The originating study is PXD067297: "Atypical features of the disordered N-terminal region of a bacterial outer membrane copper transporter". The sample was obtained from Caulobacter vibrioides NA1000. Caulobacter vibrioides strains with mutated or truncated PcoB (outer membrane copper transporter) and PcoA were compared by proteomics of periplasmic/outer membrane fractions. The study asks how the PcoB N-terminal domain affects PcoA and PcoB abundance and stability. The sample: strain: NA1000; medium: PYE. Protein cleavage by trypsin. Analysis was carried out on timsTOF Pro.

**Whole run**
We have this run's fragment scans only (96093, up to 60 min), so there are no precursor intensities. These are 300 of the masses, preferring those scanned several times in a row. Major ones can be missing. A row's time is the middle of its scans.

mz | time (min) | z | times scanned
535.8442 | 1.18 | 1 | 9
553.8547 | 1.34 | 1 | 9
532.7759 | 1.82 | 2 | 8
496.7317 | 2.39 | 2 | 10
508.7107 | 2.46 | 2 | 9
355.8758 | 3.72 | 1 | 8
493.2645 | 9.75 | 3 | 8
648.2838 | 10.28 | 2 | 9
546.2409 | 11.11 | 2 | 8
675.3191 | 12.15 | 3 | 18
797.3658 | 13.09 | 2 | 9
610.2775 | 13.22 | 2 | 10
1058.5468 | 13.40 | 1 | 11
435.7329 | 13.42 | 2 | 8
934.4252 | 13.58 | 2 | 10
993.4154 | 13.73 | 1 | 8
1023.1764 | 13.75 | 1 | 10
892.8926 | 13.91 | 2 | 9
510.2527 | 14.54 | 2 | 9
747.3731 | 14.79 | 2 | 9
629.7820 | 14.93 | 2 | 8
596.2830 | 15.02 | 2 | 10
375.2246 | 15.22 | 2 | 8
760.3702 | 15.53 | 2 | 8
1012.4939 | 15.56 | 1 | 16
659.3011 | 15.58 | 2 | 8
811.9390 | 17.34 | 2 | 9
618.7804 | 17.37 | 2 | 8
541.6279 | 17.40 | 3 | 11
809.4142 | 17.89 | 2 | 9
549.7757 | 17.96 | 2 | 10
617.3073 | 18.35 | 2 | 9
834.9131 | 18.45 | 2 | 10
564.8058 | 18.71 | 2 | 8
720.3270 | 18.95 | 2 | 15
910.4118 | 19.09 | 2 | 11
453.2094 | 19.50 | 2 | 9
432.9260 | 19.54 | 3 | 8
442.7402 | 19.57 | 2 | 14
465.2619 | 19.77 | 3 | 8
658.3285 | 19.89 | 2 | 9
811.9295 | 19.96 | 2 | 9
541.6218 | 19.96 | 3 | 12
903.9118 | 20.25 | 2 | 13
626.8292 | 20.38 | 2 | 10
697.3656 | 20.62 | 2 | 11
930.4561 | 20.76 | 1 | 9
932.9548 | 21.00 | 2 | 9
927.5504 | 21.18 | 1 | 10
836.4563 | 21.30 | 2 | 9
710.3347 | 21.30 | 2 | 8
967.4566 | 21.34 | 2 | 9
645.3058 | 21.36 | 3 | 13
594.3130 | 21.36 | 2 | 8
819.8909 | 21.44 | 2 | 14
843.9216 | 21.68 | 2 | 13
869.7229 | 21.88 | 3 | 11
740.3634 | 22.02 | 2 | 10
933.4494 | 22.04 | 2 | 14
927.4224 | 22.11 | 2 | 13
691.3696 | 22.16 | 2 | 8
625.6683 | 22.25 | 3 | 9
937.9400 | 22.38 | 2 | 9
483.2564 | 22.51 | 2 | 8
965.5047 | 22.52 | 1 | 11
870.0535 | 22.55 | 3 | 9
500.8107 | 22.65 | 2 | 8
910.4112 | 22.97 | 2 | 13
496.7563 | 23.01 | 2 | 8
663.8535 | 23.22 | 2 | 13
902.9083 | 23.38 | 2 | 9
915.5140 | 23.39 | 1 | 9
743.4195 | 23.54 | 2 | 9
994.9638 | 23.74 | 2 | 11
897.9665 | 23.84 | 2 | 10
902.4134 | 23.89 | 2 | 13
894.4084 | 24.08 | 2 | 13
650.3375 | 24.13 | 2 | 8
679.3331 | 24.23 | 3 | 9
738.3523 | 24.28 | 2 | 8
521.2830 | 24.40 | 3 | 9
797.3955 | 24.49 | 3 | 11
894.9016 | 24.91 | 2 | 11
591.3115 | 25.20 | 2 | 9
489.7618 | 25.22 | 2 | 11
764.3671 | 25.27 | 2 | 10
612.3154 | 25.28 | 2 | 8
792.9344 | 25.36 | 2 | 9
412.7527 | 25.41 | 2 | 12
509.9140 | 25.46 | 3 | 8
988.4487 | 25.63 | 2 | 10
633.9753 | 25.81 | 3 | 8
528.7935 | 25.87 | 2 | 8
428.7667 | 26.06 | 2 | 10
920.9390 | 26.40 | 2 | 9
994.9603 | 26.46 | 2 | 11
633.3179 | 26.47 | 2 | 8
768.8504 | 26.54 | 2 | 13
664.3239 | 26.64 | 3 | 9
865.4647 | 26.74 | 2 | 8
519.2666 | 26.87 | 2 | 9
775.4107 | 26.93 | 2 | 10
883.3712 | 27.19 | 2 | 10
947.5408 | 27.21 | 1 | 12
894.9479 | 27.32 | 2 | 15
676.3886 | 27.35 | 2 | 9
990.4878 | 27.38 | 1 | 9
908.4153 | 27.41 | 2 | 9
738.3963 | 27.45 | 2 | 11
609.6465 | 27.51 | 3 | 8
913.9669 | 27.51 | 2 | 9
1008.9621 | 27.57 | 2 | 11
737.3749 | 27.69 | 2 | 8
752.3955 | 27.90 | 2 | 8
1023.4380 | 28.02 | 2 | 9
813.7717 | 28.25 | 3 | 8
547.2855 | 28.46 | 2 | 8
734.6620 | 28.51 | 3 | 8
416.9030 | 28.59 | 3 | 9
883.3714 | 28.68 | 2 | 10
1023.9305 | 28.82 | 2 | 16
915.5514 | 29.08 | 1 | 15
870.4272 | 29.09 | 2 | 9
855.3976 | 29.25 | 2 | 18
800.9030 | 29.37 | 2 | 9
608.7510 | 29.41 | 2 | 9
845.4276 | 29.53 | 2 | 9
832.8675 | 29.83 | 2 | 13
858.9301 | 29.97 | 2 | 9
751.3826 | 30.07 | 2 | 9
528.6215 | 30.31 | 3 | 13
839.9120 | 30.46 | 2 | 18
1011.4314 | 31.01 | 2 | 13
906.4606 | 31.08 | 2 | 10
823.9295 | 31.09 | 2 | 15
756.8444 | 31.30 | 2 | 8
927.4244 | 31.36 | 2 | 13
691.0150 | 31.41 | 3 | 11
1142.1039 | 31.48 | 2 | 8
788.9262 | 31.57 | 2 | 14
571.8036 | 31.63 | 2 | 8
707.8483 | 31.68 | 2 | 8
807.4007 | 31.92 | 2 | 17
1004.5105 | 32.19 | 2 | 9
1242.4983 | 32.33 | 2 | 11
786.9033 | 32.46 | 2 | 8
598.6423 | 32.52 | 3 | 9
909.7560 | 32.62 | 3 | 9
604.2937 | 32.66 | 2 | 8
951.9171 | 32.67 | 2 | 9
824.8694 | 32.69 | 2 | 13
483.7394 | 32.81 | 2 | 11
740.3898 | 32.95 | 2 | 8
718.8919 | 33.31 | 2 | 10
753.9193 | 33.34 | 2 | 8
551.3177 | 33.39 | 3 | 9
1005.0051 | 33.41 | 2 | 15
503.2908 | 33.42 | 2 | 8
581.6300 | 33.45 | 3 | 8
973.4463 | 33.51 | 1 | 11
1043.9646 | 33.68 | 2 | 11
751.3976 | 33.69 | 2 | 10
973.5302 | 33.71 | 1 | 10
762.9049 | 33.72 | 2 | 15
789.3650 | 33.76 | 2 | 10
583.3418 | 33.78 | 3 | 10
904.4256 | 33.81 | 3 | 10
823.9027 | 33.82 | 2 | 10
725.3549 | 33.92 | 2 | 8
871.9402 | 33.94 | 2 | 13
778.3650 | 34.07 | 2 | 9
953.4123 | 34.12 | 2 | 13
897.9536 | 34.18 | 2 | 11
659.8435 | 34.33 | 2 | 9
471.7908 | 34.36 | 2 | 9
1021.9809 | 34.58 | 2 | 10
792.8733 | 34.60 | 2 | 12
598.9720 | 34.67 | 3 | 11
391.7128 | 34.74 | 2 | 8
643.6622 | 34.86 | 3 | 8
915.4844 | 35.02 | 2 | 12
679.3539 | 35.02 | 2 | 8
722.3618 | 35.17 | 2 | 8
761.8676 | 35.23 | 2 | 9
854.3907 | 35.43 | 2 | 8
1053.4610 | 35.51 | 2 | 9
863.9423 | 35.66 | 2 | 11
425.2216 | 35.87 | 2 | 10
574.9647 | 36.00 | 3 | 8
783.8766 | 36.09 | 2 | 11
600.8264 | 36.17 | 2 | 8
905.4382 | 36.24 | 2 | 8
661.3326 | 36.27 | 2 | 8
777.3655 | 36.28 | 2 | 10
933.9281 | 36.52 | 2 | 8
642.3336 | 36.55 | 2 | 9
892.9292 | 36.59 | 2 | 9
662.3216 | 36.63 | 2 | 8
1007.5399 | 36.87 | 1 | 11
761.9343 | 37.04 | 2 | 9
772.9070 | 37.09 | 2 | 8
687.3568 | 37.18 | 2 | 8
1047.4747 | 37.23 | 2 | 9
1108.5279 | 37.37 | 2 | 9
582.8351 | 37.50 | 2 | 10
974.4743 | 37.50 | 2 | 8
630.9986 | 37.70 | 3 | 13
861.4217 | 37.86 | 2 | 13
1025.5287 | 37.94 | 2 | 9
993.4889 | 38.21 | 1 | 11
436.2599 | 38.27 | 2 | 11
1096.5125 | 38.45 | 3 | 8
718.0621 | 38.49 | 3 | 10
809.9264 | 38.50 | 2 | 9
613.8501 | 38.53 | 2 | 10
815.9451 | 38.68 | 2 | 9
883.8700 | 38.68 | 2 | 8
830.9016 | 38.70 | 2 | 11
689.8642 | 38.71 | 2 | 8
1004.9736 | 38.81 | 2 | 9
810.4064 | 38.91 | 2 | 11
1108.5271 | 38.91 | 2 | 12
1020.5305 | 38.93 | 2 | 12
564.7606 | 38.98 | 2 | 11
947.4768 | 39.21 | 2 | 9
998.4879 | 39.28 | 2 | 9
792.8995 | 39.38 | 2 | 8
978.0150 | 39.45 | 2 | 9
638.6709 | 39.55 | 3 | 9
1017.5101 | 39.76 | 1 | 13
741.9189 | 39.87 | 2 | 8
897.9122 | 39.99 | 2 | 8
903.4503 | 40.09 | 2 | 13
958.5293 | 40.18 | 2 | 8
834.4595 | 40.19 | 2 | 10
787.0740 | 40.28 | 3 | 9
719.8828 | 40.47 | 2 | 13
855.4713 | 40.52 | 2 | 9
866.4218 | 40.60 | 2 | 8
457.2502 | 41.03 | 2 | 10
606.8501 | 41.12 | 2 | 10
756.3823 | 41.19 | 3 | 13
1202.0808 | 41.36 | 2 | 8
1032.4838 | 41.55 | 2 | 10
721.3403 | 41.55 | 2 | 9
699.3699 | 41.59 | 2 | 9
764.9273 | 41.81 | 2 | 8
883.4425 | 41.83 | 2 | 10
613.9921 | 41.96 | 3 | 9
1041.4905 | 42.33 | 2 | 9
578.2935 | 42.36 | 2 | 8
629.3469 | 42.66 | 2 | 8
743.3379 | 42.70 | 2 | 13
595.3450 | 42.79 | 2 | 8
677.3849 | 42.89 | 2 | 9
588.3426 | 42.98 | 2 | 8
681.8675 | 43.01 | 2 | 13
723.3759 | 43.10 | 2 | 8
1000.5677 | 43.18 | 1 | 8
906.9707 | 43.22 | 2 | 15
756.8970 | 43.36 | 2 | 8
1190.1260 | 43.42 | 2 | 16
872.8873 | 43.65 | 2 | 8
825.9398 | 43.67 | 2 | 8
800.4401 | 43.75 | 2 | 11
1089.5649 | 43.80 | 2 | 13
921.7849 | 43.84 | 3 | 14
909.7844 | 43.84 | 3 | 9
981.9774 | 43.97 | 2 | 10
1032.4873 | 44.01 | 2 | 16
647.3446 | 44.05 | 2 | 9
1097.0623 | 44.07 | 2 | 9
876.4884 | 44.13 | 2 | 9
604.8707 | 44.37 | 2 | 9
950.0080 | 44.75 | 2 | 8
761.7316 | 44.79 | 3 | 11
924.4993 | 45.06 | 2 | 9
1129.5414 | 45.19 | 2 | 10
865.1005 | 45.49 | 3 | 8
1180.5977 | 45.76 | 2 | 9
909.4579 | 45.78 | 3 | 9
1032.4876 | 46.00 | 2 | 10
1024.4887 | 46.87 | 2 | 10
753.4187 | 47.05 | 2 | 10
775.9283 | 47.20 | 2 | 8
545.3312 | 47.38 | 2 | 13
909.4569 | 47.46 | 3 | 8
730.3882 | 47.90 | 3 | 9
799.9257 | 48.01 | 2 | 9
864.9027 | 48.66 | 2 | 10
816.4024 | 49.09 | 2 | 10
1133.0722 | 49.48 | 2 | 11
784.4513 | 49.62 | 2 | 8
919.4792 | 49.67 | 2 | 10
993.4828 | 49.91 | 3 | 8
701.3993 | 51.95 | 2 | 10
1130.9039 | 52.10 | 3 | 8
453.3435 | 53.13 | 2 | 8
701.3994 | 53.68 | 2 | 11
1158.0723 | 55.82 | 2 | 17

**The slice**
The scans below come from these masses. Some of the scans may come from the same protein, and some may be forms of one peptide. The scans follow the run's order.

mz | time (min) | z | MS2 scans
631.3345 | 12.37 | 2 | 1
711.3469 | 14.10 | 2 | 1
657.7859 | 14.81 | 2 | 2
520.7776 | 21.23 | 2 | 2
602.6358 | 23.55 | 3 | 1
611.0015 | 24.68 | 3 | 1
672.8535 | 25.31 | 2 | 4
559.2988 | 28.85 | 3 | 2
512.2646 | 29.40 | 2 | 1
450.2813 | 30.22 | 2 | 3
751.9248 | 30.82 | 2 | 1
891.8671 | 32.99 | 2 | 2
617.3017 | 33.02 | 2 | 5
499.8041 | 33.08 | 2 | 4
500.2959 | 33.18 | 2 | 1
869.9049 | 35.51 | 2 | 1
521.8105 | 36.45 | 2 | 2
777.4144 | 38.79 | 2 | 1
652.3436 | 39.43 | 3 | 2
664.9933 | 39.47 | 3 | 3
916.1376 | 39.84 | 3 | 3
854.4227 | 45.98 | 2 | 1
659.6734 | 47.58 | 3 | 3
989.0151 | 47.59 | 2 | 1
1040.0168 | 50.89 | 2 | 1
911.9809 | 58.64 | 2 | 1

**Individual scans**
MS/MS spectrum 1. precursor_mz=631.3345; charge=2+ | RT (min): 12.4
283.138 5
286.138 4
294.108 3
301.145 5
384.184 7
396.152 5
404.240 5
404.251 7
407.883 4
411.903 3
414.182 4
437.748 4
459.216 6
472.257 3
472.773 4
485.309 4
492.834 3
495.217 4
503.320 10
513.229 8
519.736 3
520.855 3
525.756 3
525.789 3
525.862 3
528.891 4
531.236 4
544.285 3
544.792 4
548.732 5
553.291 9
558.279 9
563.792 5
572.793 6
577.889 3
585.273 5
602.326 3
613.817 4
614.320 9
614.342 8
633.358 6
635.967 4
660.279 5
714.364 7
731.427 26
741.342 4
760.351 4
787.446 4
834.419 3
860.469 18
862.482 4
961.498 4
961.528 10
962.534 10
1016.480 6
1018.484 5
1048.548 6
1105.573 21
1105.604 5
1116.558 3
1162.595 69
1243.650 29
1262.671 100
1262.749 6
Best hit: VGGSTEVEVKEK, very strong, 99%
Ion assignments:
283.14: b4-H2O
384.18: b5-H2O
404.25: y3
472.26: y8-H2O 2+
485.31: y4-H2O
503.32: y4
513.23: b6-H2O
531.24: b6
544.29: y10-H2O 2+
544.79: y10-H2O 2+ isotope
553.29: y10 2+
558.28: b11 2+
572.79: y11-H2O 2+
614.34: y5-H2O
731.43: y6
741.34: b8-H2O
860.47: y7
961.53: y8
962.53: y8 isotope
1048.55: y9
1105.57: y10
1162.60: y11

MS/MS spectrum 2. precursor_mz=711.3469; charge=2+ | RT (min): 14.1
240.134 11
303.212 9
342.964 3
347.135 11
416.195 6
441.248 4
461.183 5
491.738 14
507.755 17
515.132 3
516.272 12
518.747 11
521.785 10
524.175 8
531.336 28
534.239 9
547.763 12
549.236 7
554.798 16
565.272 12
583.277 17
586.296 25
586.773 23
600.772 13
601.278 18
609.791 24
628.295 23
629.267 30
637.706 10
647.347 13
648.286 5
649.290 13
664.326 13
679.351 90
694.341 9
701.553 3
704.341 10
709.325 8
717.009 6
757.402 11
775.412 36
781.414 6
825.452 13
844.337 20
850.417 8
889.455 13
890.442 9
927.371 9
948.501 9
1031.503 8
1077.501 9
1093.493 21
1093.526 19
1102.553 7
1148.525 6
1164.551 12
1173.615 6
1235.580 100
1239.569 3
Best hit: SVAAGM(ox)NPM(ox)DLKR, very strong, 99%
Ion assignments:
240.13: b3-H2O
303.21: y2
518.75: y8 2+
609.79: y11-NH3 2+
629.27: b7-H2O
679.35: prec-CH4SO 2+
757.40: y6-H2O
775.41: y6
825.45: y7-CH4SO
889.46: y7
1093.53: y9
1164.55: y10
1235.58: y11

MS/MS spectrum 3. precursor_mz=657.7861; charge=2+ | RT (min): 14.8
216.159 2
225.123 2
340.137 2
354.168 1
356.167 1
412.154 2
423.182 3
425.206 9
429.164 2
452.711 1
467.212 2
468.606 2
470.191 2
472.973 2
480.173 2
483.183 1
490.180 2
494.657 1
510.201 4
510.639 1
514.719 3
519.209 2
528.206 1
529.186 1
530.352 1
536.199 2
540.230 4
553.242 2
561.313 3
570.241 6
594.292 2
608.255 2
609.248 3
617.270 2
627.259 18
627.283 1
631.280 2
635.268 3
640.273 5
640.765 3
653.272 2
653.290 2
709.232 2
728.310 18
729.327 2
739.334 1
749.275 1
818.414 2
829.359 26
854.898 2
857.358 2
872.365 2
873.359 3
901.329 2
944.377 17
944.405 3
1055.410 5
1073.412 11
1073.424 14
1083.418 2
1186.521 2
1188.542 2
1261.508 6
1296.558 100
Best hit: QIEDTTSDYDK, very strong, 99%
Ion assignments:
225.12: b2-NH3
354.17: b3-NH3
425.21: y3
528.21: y9-H2O 2+
540.23: y4
570.24: b5-NH3
609.25: y5-H2O
627.26: y5
728.31: y6
829.36: y7
872.37: b8-H2O
873.36: b8-NH3
944.38: y8
1055.41: y9-H2O
1073.42: y9
1186.52: y10

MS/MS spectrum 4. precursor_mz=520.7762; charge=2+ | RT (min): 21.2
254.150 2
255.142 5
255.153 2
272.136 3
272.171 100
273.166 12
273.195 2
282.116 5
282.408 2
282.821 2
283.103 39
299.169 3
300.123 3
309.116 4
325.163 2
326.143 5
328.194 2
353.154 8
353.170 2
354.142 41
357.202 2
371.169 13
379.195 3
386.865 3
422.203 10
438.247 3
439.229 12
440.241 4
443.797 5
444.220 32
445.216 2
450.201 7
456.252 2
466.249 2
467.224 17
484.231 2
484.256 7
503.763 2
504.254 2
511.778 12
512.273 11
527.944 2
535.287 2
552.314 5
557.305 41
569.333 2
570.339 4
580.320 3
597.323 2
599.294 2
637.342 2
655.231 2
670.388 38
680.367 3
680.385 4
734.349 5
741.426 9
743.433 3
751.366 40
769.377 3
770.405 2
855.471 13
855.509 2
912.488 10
Best hit: QGNALIGDPR, very strong, 99%
Ion assignments:
255.14: y2-NH3
272.14: a3
272.17: y2
282.12: b3-H2O
283.10: b3-NH3
299.17: internal NAL
353.15: b4-H2O
354.14: b4-NH3
371.17: b4
444.22: y4
466.25: b5-H2O
467.22: b5-NH3
484.26: b5
511.78: prec-H2O 2+
512.27: prec-NH3 2+
557.31: y5
580.32: b6-NH3
637.34: b7-NH3
670.39: y6
741.43: y7
751.37: b8-H2O
769.38: b8
855.47: y8
912.49: y9

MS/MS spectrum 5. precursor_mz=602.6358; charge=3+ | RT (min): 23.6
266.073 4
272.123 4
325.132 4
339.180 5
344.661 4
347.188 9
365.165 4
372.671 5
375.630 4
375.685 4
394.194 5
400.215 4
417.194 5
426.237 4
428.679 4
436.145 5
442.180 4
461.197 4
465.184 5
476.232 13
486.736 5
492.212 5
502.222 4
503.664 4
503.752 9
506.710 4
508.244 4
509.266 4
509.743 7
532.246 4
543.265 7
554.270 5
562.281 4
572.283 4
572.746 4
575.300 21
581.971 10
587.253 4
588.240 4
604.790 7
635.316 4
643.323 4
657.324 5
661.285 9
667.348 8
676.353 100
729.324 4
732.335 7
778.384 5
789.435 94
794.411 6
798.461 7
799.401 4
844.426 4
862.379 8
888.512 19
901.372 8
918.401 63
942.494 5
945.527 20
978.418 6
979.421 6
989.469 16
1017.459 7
Best hit: AM(ox)DKVGNEGVITVEEAK, very strong, 99%
Ion assignments:
347.19: y3
400.22: internal DKVG
476.23: y4
543.27: b5-H2O
575.30: y5
657.32: b13-NH3 2+
676.35: y6
732.34: b7
789.44: y7
794.41: y15 2+
888.51: y8
901.37: b9-NH3
918.40: b9
945.53: y9
989.47: a10
1017.46: b10

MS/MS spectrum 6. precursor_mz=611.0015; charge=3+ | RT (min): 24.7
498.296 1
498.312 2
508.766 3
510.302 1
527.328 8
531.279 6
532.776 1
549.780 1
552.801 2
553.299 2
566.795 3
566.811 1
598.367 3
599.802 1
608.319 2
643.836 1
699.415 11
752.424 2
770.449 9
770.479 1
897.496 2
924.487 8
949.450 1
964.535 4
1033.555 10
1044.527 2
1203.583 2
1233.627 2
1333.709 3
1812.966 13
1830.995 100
Best hit: RVEIPSANGHATAPALAR, strong, 90%
Ion assignments:
498.30: b4
510.30: y5-NH3
527.33: y5
531.28: b10 2+
566.80: b11 2+
598.37: y6
608.32: b12-H2O 2+
643.84: b13-H2O 2+
699.42: y7
770.45: y8
924.49: b9
964.54: y10
1044.53: b10-NH3
1233.63: b12
1333.71: y14
1831.00: prec

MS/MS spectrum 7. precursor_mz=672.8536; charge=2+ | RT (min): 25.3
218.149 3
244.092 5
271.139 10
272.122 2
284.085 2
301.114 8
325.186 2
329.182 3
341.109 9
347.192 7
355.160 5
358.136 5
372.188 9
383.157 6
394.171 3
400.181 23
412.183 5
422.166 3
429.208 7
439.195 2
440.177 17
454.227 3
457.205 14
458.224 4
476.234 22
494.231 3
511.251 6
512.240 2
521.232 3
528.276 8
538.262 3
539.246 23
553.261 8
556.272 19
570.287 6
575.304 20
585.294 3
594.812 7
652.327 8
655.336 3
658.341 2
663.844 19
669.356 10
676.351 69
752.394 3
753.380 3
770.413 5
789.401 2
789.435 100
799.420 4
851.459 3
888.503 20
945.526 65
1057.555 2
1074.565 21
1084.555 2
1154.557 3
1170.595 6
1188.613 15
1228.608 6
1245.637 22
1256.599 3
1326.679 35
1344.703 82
Compared with scan 5, the neutral mass is about 461.19 Da lighter. Recurring here: that scan's y3, y4, y5, y6, y7, y8 and y9. Moved by the same mass: that scan's b7 to 271.14 (b3 here), b9 to 457.21 (b5 here), b10 to 556.27 (b6 here).
Best hit: VGNEGVITVEEAK, very strong, 99%
Ion assignments:
218.15: y2
244.09: internal NE
271.14: b3
301.11: internal GNE
329.18: y3-H2O
347.19: y3
358.14: internal GNEG
372.19: a4
383.16: b4-NH3
400.18: b4
429.21: a5
439.20: b5-H2O
440.18: b5-NH3
457.21: b5
458.22: y4-H2O
476.23: y4
528.28: a6
538.26: b6-H2O
539.25: b6-NH3
556.27: b6
575.30: y5
594.81: y11 2+
652.33: b7-NH3
658.34: y6-H2O
663.84: prec-H2O 2+
669.36: b7
676.35: y6
752.39: b8-H2O
753.38: b8-NH3
770.41: b8
789.44: y7
851.46: b9-H2O
888.50: y8
945.53: y9
1057.56: y10-NH3
1074.57: y10
1170.60: y11-H2O
1188.61: y11
1228.61: y12-NH3
1245.64: y12
1344.70: prec

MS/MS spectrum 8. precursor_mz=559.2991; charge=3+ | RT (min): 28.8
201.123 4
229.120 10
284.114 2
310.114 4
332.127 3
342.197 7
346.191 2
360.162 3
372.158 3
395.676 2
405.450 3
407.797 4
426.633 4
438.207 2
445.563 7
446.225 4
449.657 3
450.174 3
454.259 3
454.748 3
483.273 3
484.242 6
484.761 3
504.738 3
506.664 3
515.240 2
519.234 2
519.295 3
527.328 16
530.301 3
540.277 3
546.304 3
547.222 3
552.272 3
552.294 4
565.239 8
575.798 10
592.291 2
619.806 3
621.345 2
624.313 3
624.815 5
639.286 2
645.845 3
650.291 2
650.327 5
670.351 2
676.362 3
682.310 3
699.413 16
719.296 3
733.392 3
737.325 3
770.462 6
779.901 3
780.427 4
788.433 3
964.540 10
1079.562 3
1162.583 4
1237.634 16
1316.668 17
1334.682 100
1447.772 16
Compared with scan 6, this peptide measures about 155.11 Da lighter. Shared peaks include that scan's y5, y7, y8 and y10.
Best hit: VEIPSAN(deam)GHATAPALAR, very strong, 99%
Ion assignments:
201.12: a2
229.12: b2
310.11: internal N(deam)GH
342.20: b3
445.56: y14 3+
454.26: y9 2+
527.33: y5
540.28: y11 2+
565.24: internal PSAN(deam)GH
575.80: y12 2+
650.33: b14-H2O 2+
699.41: y7
770.46: y8
779.90: y16-H2O 2+
964.54: y10
1079.56: y11
1237.63: y13
1316.67: y14-H2O
1334.68: y14
1447.77: y15

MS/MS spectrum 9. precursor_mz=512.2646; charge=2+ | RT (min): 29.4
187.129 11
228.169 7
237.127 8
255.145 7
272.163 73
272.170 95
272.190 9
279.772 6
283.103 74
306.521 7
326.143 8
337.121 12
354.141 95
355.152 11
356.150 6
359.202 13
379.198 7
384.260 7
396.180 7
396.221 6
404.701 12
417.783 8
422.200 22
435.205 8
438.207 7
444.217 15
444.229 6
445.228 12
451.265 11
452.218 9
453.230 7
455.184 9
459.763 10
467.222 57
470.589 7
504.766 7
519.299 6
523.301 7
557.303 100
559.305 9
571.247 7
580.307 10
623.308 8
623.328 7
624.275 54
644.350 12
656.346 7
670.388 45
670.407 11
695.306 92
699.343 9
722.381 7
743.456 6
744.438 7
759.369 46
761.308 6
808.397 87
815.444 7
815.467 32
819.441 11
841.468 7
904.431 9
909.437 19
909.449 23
Against scan 4, this peptide measures about 17.02 Da lighter. Shared peaks include that scan's y2, y4, y5 and y6. Shifted by that mass: scan 4's b4 to 354.14, b5 to 467.22.
Best hit: (pyro)-QGNALIGDPR, very strong, 99%
Ion assignments:
255.15: y2-NH3
272.17: y2
283.10: b3
326.14: a4
354.14: b4
444.22: y4
467.22: b5
557.30: y5
580.31: b6
670.39: y6

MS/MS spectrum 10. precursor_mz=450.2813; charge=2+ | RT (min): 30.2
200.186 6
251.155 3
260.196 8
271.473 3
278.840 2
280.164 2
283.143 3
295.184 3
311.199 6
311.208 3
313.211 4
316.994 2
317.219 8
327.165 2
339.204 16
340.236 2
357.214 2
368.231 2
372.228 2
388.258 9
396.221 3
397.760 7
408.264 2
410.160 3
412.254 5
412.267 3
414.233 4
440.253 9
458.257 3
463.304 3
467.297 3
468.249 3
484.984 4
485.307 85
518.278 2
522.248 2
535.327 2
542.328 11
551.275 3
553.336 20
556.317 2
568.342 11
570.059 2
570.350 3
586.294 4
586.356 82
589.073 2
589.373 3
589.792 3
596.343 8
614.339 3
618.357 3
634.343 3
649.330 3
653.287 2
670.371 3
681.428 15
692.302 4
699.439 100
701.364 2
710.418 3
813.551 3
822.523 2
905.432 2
Best hit: SLITPAGIK, very strong, 99%
Ion assignments:
260.20: y2
317.22: y3
327.17: internal TPAG
339.20: internal PAGI
388.26: y4
397.76: y8-H2O 2+
485.31: y5
568.34: y6-H2O
586.36: y6
681.43: y7-H2O
699.44: y7

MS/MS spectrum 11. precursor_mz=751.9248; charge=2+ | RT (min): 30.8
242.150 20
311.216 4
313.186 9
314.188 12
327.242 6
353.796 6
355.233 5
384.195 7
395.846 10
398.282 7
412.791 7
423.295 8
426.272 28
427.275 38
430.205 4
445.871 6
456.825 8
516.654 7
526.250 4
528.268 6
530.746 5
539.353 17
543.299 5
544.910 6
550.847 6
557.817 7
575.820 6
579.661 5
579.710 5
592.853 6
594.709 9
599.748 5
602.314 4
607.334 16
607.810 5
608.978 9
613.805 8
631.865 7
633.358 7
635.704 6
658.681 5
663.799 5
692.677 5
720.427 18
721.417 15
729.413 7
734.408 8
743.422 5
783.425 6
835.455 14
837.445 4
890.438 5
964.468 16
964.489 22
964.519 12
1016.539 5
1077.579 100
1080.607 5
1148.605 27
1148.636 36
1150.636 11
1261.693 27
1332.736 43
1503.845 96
Best hit: AVAIAIEDIK(cam)TSSK, moderate, 65%
Ion assignments:
242.15: b3
355.23: b4
426.27: b5
539.35: b6
607.33: y5
720.43: y6
743.42: prec-NH3 2+
783.43: b8
835.46: y7
964.49: y8
1077.58: y9
1148.61: y10
1261.69: y11
1332.74: y12

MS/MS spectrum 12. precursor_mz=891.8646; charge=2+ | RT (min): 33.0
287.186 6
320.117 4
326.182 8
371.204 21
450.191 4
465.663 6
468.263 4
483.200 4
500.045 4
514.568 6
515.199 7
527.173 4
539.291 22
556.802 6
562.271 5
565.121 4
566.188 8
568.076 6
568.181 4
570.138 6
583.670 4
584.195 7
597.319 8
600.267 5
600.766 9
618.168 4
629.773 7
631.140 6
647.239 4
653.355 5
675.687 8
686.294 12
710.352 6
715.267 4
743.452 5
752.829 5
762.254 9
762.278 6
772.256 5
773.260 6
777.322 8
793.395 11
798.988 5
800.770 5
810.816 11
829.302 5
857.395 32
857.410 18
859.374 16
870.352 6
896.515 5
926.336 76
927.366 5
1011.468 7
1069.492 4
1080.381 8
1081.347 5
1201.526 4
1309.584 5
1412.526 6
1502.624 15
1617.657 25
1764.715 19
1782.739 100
Best hit: KGGGAPAGGGM(ox)PGGMGDMDF, very strong, 99%
Ion assignments:
371.20: b5
468.26: b6
527.17: y4
539.29: b7
566.19: y5-H2O
584.20: y5
600.27: b15 2+
686.29: b17 2+
710.35: b10
772.26: y7
793.40: b11-CH4SO
829.30: y8
857.40: b11
926.34: y9
1011.47: b13
1412.53: y15
1502.62: b18
1617.66: b19

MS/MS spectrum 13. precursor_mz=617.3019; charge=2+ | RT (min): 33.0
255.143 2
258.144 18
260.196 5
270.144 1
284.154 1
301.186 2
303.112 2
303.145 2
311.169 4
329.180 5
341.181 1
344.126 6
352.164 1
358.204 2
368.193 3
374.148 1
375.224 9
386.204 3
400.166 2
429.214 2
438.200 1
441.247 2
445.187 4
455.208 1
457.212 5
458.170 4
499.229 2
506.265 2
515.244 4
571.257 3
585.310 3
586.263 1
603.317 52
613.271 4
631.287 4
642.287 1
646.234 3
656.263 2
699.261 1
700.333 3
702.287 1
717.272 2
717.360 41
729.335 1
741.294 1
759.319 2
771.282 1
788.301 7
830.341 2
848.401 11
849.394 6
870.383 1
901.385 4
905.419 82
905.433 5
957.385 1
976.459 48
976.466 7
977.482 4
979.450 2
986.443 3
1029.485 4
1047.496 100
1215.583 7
Against scan 2, the neutral mass is about 188.09 Da lighter. Moved by the same mass: that scan's y9 to 905.42 (y8 here), y10 to 976.46 (y9 here), y11 to 1047.50 (y10 here).
Best hit: SVAAGMNPMDLK, very strong, 99%
Ion assignments:
258.14: b3
260.20: y2
301.19: a4
303.11: internal GMN
311.17: b4-H2O
329.18: b4
344.13: internal PMD
368.19: b5-H2O
374.15: internal AGMN
375.22: y3
386.20: b5
400.17: internal GMNP
457.21: internal PMDL
458.17: internal NPMD
499.23: b6-H2O
506.27: y4
515.24: y10-H2O 2+
585.31: y5-H2O
603.32: y5
613.27: b7-H2O
631.29: b7
700.33: y6-NH3
717.36: y6
848.40: y7
905.42: y8
957.39: b10-NH3
976.46: y9
1029.49: y10-H2O
1047.50: y10

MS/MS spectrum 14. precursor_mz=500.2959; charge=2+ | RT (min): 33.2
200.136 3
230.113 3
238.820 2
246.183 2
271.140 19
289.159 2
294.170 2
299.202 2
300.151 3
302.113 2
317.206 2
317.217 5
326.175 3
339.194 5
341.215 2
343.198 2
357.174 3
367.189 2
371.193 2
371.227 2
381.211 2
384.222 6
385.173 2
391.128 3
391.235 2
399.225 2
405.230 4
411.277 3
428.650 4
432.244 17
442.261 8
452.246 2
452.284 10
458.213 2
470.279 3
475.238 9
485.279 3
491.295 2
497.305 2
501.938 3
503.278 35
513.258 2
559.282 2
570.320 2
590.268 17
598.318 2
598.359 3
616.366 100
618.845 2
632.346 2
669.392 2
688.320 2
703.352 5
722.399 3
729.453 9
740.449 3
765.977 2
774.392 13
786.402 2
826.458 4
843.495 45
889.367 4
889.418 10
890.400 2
Best hit: GVNILAN(deam)AVK, very strong, 99%
Ion assignments:
246.18: y2
271.14: b3
317.22: y3
341.22: internal NIL
357.17: internal AN(deam)AV
371.19: internal LAN(deam)A
384.22: b4
432.24: y4
491.30: prec-H2O 2+
497.31: b5
503.28: y5
616.37: y6
729.45: y7
826.46: y8-NH3
843.50: y8

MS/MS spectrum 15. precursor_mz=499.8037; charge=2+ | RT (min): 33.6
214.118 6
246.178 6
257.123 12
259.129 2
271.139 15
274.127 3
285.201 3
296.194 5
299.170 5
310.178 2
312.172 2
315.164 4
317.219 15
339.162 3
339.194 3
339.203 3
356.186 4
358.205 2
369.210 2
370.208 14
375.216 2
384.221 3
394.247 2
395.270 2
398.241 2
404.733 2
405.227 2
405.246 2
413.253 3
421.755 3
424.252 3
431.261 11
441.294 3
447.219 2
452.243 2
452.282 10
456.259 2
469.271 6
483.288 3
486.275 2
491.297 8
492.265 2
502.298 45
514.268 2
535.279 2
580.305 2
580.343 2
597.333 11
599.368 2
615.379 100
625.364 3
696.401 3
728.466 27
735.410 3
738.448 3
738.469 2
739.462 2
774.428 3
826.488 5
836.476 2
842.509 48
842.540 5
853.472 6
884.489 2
Against scan 14, this peptide measures about 0.98 Da lighter. The peaks in common include that scan's b3, b4, y2 and y3. Shifted by that mass: scan 14's y4 to 431.26, y5 to 502.30, y6 to 615.38, y7 to 728.47, y8 to 842.51.
Best hit: GVNILANAVK, very strong, 99%
Ion assignments:
214.12: internal VN
246.18: y2
257.12: internal ANA
271.14: b3
299.17: internal LAN
317.22: y3
370.21: internal LANA
384.22: b4
413.25: y4-H2O
421.76: y8 2+
431.26: y4
502.30: y5
615.38: y6
728.47: y7
735.41: b8-H2O
842.51: y8

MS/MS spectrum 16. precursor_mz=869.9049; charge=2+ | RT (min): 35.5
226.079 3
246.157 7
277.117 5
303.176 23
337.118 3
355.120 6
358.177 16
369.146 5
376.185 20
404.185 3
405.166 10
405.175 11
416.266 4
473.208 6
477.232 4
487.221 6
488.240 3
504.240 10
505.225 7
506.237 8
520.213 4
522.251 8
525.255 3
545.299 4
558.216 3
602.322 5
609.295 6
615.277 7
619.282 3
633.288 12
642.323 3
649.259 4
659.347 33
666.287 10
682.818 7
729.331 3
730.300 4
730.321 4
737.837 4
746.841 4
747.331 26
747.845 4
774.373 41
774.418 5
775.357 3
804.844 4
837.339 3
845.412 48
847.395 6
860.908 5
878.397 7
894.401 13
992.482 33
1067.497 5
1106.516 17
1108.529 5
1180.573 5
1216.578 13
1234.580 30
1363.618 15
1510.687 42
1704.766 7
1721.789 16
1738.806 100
Best hit: EVFEQNFADGGELGAR, very strong, 99%
Ion assignments:
246.16: y2
277.12: internal FE
303.18: y3
358.18: b3-H2O
376.19: b3
405.18: internal FEQ
416.27: y4
477.23: a4
487.22: b4-H2O
505.23: b4
545.30: y5
602.32: y6
615.28: b5-H2O
633.29: b5
642.32: y7-NH3
659.35: y7
729.33: b6-H2O
730.30: b6-NH3
746.84: y14-H2O 2+
747.33: b6
774.37: y8
845.41: y9
860.91: prec-H2O 2+
894.40: b7
992.48: y10
1106.52: y11
1216.58: y12-H2O
1234.58: y12
1363.62: y13
1510.69: y14
1738.81: prec

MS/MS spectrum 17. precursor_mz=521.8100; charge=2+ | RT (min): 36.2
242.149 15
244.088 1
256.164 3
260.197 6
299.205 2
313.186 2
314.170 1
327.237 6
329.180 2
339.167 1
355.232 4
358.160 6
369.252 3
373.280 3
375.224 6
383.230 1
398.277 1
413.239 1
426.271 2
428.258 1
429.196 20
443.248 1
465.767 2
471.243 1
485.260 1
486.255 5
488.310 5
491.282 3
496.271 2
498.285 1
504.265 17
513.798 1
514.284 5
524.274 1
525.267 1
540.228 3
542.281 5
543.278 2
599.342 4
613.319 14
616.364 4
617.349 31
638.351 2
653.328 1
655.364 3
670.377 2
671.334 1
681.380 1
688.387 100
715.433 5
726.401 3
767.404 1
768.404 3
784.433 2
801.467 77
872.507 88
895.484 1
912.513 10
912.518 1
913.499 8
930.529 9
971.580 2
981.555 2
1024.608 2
Best hit: AVAIAIEDIK, very strong, 99%
Ion assignments:
242.15: b3
256.16: internal AIA
260.20: y2
314.17: internal AIE
327.24: a4
355.23: b4
358.16: internal IED
369.25: internal AIAI
375.22: y3
398.28: a5
426.27: b5
429.20: internal AIED
471.24: internal IEDI
486.26: y4-H2O
504.27: y4
599.34: y5-H2O
617.35: y5
670.38: y6-H2O
688.39: y6
801.47: y7
872.51: y8
971.58: y9
Probably co-isolated: IQSVQDLLK [z=2] - b3 329.18, y3 373.28, y4 488.31, y5 616.36, b6 671.33, y6 715.43, y8 930.53

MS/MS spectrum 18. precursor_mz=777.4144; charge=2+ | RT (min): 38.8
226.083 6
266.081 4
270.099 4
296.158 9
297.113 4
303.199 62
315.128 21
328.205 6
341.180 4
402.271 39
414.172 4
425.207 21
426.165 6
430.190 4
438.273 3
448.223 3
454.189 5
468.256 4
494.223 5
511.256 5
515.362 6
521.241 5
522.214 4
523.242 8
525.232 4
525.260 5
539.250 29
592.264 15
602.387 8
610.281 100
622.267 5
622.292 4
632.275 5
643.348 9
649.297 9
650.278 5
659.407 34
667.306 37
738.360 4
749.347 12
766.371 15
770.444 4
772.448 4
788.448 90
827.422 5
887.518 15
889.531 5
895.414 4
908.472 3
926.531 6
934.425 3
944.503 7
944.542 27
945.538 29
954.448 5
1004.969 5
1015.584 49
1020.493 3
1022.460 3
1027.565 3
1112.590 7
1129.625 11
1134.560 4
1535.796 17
Best hit: (pyro)-QIAENAGVEGSIVVGK, very strong, 99%
Ion assignments:
296.16: b3
303.20: y3
315.13: internal AEN
402.27: y4
425.21: b4
515.36: y5
521.24: b5-H2O
522.21: b5-NH3
539.25: b5
592.26: b6-H2O
602.39: y6
610.28: b6
649.30: b7-H2O
650.28: b7-NH3
659.41: y7
667.31: b7
749.35: b8-NH3
766.37: b8
770.44: y8-H2O
788.45: y8
887.52: y9
895.41: b9
926.53: y10-H2O
934.43: b10-H2O
944.54: y10
945.54: y10 isotope
1015.58: y11
1112.59: y12-NH3
1129.63: y12
1134.56: b12-H2O

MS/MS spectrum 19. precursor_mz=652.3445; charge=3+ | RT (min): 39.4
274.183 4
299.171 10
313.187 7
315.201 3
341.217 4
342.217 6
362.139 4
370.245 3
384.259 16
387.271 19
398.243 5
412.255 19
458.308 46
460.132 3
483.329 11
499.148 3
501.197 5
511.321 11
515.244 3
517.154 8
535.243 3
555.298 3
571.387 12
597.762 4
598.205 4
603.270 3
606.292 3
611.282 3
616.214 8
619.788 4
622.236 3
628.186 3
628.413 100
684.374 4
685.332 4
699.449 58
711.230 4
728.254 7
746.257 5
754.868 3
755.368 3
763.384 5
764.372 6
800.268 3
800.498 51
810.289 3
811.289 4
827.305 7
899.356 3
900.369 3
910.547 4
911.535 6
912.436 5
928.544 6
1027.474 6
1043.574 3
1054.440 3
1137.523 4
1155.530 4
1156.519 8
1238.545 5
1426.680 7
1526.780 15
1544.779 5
Best hit: ALAGVVGDNDDQTAGIAIVR, very strong, 99%
Ion assignments:
274.18: y2
313.19: b4
341.22: internal LAGV
370.25: y3-NH3
384.26: a5
387.27: y3
412.26: b5
458.31: y4
460.13: internal DNDD
483.33: a6
511.32: b6
571.39: y5
628.41: y6
685.33: y13-H2O 2+
699.45: y7
763.38: y15-H2O 2+
800.50: y8
910.55: y9-H2O
911.54: y9-NH3
912.44: b10
928.54: y9
1027.47: b11
1043.57: y10
1137.52: b12-H2O
1155.53: b12
1238.55: b13-H2O
1426.68: y14-H2O

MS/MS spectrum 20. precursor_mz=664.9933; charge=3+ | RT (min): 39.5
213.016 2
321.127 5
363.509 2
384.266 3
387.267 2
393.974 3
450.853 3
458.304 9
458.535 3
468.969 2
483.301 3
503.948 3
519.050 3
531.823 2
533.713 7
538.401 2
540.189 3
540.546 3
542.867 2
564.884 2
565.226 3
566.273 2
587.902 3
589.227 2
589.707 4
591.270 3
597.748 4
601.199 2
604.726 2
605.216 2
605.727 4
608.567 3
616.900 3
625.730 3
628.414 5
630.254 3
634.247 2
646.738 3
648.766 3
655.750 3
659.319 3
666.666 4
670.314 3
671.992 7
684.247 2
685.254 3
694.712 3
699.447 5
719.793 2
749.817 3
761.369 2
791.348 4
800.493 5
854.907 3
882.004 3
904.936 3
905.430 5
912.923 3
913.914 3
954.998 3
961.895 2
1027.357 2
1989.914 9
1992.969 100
Best hit: ALAGVVGDNDDQTAGIAIVR, carrying a calcium ion in place of two protons (+37.947 Da) at an undetermined site, weak, 40%
Ion assignments:
387.27: y3
458.30: y4
628.41: y6
659.32: prec-NH3 3+
699.45: y7
791.35: y15 2+
800.49: y8
904.94: y18 2+
905.43: y18 2+ isotope

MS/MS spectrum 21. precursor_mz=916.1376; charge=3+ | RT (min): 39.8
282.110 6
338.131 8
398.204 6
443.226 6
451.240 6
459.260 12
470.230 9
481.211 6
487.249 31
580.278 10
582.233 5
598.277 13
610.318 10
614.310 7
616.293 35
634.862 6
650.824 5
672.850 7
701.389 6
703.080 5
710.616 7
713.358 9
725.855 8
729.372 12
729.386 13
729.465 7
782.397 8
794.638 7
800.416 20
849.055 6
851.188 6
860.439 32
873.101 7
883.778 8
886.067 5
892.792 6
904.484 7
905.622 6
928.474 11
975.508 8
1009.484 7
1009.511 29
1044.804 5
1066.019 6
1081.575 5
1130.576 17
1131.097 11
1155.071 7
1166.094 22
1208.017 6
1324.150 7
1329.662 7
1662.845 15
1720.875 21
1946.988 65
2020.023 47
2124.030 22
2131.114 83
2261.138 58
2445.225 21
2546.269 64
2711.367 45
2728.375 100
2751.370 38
Best hit: VTTNAEIAQVGTISANGDKEVGEMIAK, strong, 90%
Ion assignments:
398.20: b4-H2O
470.23: b5-NH3
487.25: b5
580.28: y11-NH3 2+
598.28: b6-H2O
616.29: b6
729.37: b7
729.39: y7-H2O
782.40: b8-H2O
800.42: b8
860.44: y17 2+
928.47: b9
1009.51: y20 2+
1130.58: y22 2+
1166.09: y23 2+
1324.15: y26 2+
1662.85: y16
1946.99: y19
2131.11: y21
2445.23: y24
2546.27: y25

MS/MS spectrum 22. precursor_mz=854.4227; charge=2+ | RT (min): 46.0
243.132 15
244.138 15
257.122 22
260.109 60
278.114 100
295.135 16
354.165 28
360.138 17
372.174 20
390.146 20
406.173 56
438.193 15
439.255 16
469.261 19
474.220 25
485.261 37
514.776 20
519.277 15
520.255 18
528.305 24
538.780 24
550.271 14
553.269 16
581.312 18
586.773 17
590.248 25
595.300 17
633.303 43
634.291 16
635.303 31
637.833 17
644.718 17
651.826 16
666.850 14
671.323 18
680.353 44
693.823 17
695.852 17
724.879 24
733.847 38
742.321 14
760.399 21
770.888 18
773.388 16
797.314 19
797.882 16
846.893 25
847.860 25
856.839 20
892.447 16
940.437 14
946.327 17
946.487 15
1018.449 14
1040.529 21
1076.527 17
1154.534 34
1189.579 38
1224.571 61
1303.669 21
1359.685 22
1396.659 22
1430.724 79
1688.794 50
Best hit: EIELADKFENLGAQM, strong, 90%
Ion assignments:
243.13: b2
257.12: internal GAQ
260.11: y2-H2O
278.11: y2
354.17: b3-H2O
372.17: b3
406.17: y4
485.26: b4
586.77: b10-NH3 2+
595.30: b10 2+
633.30: y6
651.83: b11 2+
671.32: b6
680.35: b12 2+
770.89: b14-H2O 2+
946.49: b8
1189.58: b10
1359.69: b12
1430.72: b13

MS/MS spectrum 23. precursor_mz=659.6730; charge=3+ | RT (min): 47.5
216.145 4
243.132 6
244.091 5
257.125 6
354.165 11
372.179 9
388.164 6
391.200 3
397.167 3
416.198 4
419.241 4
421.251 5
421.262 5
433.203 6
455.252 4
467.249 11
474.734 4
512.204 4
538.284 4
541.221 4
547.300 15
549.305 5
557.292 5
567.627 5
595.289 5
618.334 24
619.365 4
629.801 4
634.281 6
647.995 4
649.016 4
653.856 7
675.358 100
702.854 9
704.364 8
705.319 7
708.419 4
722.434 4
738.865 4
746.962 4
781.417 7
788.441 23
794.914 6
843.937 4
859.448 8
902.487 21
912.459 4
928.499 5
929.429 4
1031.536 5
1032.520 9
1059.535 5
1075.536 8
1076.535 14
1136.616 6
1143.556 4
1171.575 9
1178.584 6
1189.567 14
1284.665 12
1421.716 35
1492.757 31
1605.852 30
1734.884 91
Against scan 22, the neutral mass is about 269.17 Da heavier. Recurring here: scan 22's b2, b3, b10 and b10 2+. Shifted by that mass: scan 22's y6 to 902.49 (y8 here).
Best hit: EIELADKFENLGAQMIR, very strong, 99%
Ion assignments:
243.13: b2
244.09: internal EN
257.13: internal GAQ
354.17: b3-H2O
372.18: b3
388.16: internal GAQM
391.20: b7-H2O 2+
419.24: y3
467.25: b4-H2O
538.28: b5-H2O
547.30: y4
595.29: b10 2+
618.33: y5
653.86: y11 2+
675.36: y6
702.85: y12-NH3 2+
781.42: b7-H2O
788.44: y7
794.91: y14-NH3 2+
902.49: y8
1031.54: y9
1075.54: b9
1171.58: b10-H2O
1178.58: y10
1189.57: b10
1284.67: b11-H2O
1421.72: y12
1492.76: y13
1605.85: y14
1734.88: y15

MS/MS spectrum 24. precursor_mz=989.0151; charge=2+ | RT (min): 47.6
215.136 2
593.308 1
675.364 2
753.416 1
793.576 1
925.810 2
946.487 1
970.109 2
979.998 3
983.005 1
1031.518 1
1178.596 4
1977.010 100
Same neutral mass as scan 23, in a different charge state and at about the same time. Recurring here: scan 23's y6, y9 and y10.
Best hit: EIELADKFENLGAQMIR, weak, 60%
Ion assignments:
215.14: a2
675.36: y6
946.49: b8
980.00: prec-H2O 2+
1031.52: y9
1178.60: y10
1977.01: prec

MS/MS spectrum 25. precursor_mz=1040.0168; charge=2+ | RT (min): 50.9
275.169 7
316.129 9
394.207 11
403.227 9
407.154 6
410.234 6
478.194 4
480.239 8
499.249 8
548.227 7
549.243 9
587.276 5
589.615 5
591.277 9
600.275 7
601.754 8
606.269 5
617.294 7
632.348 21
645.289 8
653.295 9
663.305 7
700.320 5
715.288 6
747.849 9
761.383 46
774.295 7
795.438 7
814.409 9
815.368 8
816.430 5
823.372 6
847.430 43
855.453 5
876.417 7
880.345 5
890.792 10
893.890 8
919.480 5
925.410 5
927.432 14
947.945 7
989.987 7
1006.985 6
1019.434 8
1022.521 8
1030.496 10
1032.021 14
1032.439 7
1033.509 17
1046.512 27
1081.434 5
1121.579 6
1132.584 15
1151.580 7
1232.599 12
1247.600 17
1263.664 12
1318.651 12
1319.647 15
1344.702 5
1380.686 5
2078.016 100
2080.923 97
Best hit: LAYDQAVADVWPEFAQAGK, very strong, 99%
Ion assignments:
275.17: y3
403.23: y4
407.15: internal YDQ
478.19: internal AYDQ
591.28: b5
645.29: b6-NH3
761.38: b7
814.41: b8-H2O
847.43: y8
947.95: y17 2+
1033.51: y9
1046.51: b10
1132.58: y10
1232.60: b11
1247.60: y11
1318.65: y12
1319.65: y12 isotope

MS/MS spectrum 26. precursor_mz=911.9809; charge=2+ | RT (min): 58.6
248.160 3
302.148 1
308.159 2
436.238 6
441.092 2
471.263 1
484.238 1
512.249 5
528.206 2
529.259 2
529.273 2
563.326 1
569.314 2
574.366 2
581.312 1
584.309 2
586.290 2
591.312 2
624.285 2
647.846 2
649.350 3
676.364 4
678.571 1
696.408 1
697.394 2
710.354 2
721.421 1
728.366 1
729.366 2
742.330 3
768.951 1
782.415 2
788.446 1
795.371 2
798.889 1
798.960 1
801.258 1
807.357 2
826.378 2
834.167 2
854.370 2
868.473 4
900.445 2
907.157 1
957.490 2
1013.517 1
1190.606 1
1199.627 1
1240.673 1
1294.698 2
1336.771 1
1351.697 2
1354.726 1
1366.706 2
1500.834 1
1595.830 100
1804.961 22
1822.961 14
Best hit: QVPFGPDTLTALFSTTK, strong, 90%
Ion assignments:
248.16: y2
302.15: internal PFG
308.16: b3-NH3
436.24: y4
512.25: b5-NH3
529.27: b5
647.85: y12 2+
676.36: y13 2+
868.47: y8
1240.67: b12
1294.70: y12
1351.70: y13
1595.83: y15
1822.96: prec

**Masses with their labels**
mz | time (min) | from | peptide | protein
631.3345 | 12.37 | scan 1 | VGGSTEVEVKEK | groEL
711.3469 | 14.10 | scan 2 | SVAAGM(ox)NPM(ox)DLKR | groEL
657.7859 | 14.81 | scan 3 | QIEDTTSDYDK | groEL
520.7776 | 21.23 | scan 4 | QGNALIGDPR | Beta-lactamase class C family protein (A0A0H3C4U3)
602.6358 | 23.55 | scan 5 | AM(ox)DKVGNEGVITVEEAK | groEL
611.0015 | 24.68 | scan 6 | RVEIPSANGHATAPALAR | Beta-lactamase class C family protein (A0A0H3C4U3)
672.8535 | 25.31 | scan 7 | VGNEGVITVEEAK | groEL
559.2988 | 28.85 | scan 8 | VEIPSAN(deam)GHATAPALAR | Beta-lactamase class C family protein (A0A0H3C4U3)
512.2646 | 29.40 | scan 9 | (pyro)-QGNALIGDPR | Beta-lactamase class C family protein (A0A0H3C4U3)
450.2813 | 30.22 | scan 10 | SLITPAGIK | Beta-lactamase class C family protein (A0A0H3C4U3)
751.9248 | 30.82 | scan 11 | AVAIAIEDIK(cam)TSSK (uncertain) | groEL, if the peptide is right
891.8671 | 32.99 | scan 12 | KGGGAPAGGGM(ox)PGGMGDMDF | groEL
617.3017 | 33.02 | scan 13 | SVAAGMNPMDLK | groEL
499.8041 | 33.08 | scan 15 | GVNILANAVK | groEL
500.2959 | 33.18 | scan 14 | GVNILAN(deam)AVK | groEL
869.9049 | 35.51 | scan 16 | EVFEQNFADGGELGAR | Beta-lactamase class C family protein (A0A0H3C4U3)
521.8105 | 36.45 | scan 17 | AVAIAIEDIK | groEL
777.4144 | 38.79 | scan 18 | (pyro)-QIAENAGVEGSIVVGK | groEL
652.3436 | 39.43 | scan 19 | ALAGVVGDNDDQTAGIAIVR | groEL
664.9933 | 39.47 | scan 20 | ALAGVVGDNDDQTAGIAIVR with a calcium ion in place of two protons (+37.947 Da); the site is not settled (only a guess) | groEL, if the peptide is right
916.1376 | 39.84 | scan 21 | VTTNAEIAQVGTISANGDKEVGEMIAK | groEL
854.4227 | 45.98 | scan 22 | EIELADKFENLGAQM | groEL
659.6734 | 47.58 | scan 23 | EIELADKFENLGAQMIR | groEL
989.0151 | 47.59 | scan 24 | EIELADKFENLGAQMIR (uncertain) | groEL, if the peptide is right
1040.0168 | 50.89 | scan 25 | LAYDQAVADVWPEFAQAGK | Beta-lactamase class C family protein (A0A0H3C4U3)
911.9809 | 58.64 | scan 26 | QVPFGPDTLTALFSTTK | Beta-lactamase class C family protein (A0A0H3C4U3)

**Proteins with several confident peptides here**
- Scans 1, 2, 3, 5, 7, 12, 13, 14, 15, 17, 18, 19, 21, 22 and 23: 14 peptides of Chaperonin GroEL (groEL, B8H163). These scans cover residues 19-28, 59-75, 106-118, 123-132, 138-181, 352-362, 381-392, 425-444, 453-468 and 528-547 of its 547 residues. Scans 11, 20 and 24 may belong here too.
- Scans 4, 6, 8, 9, 10, 16, 25 and 26: 7 peptides of Beta-lactamase class C family protein (CCNA_00255, A0A0H3C4U3). These scans cover residues 17-32, 55-71, 87-105, 246-263, 278-286 and 353-362 of its 374 residues.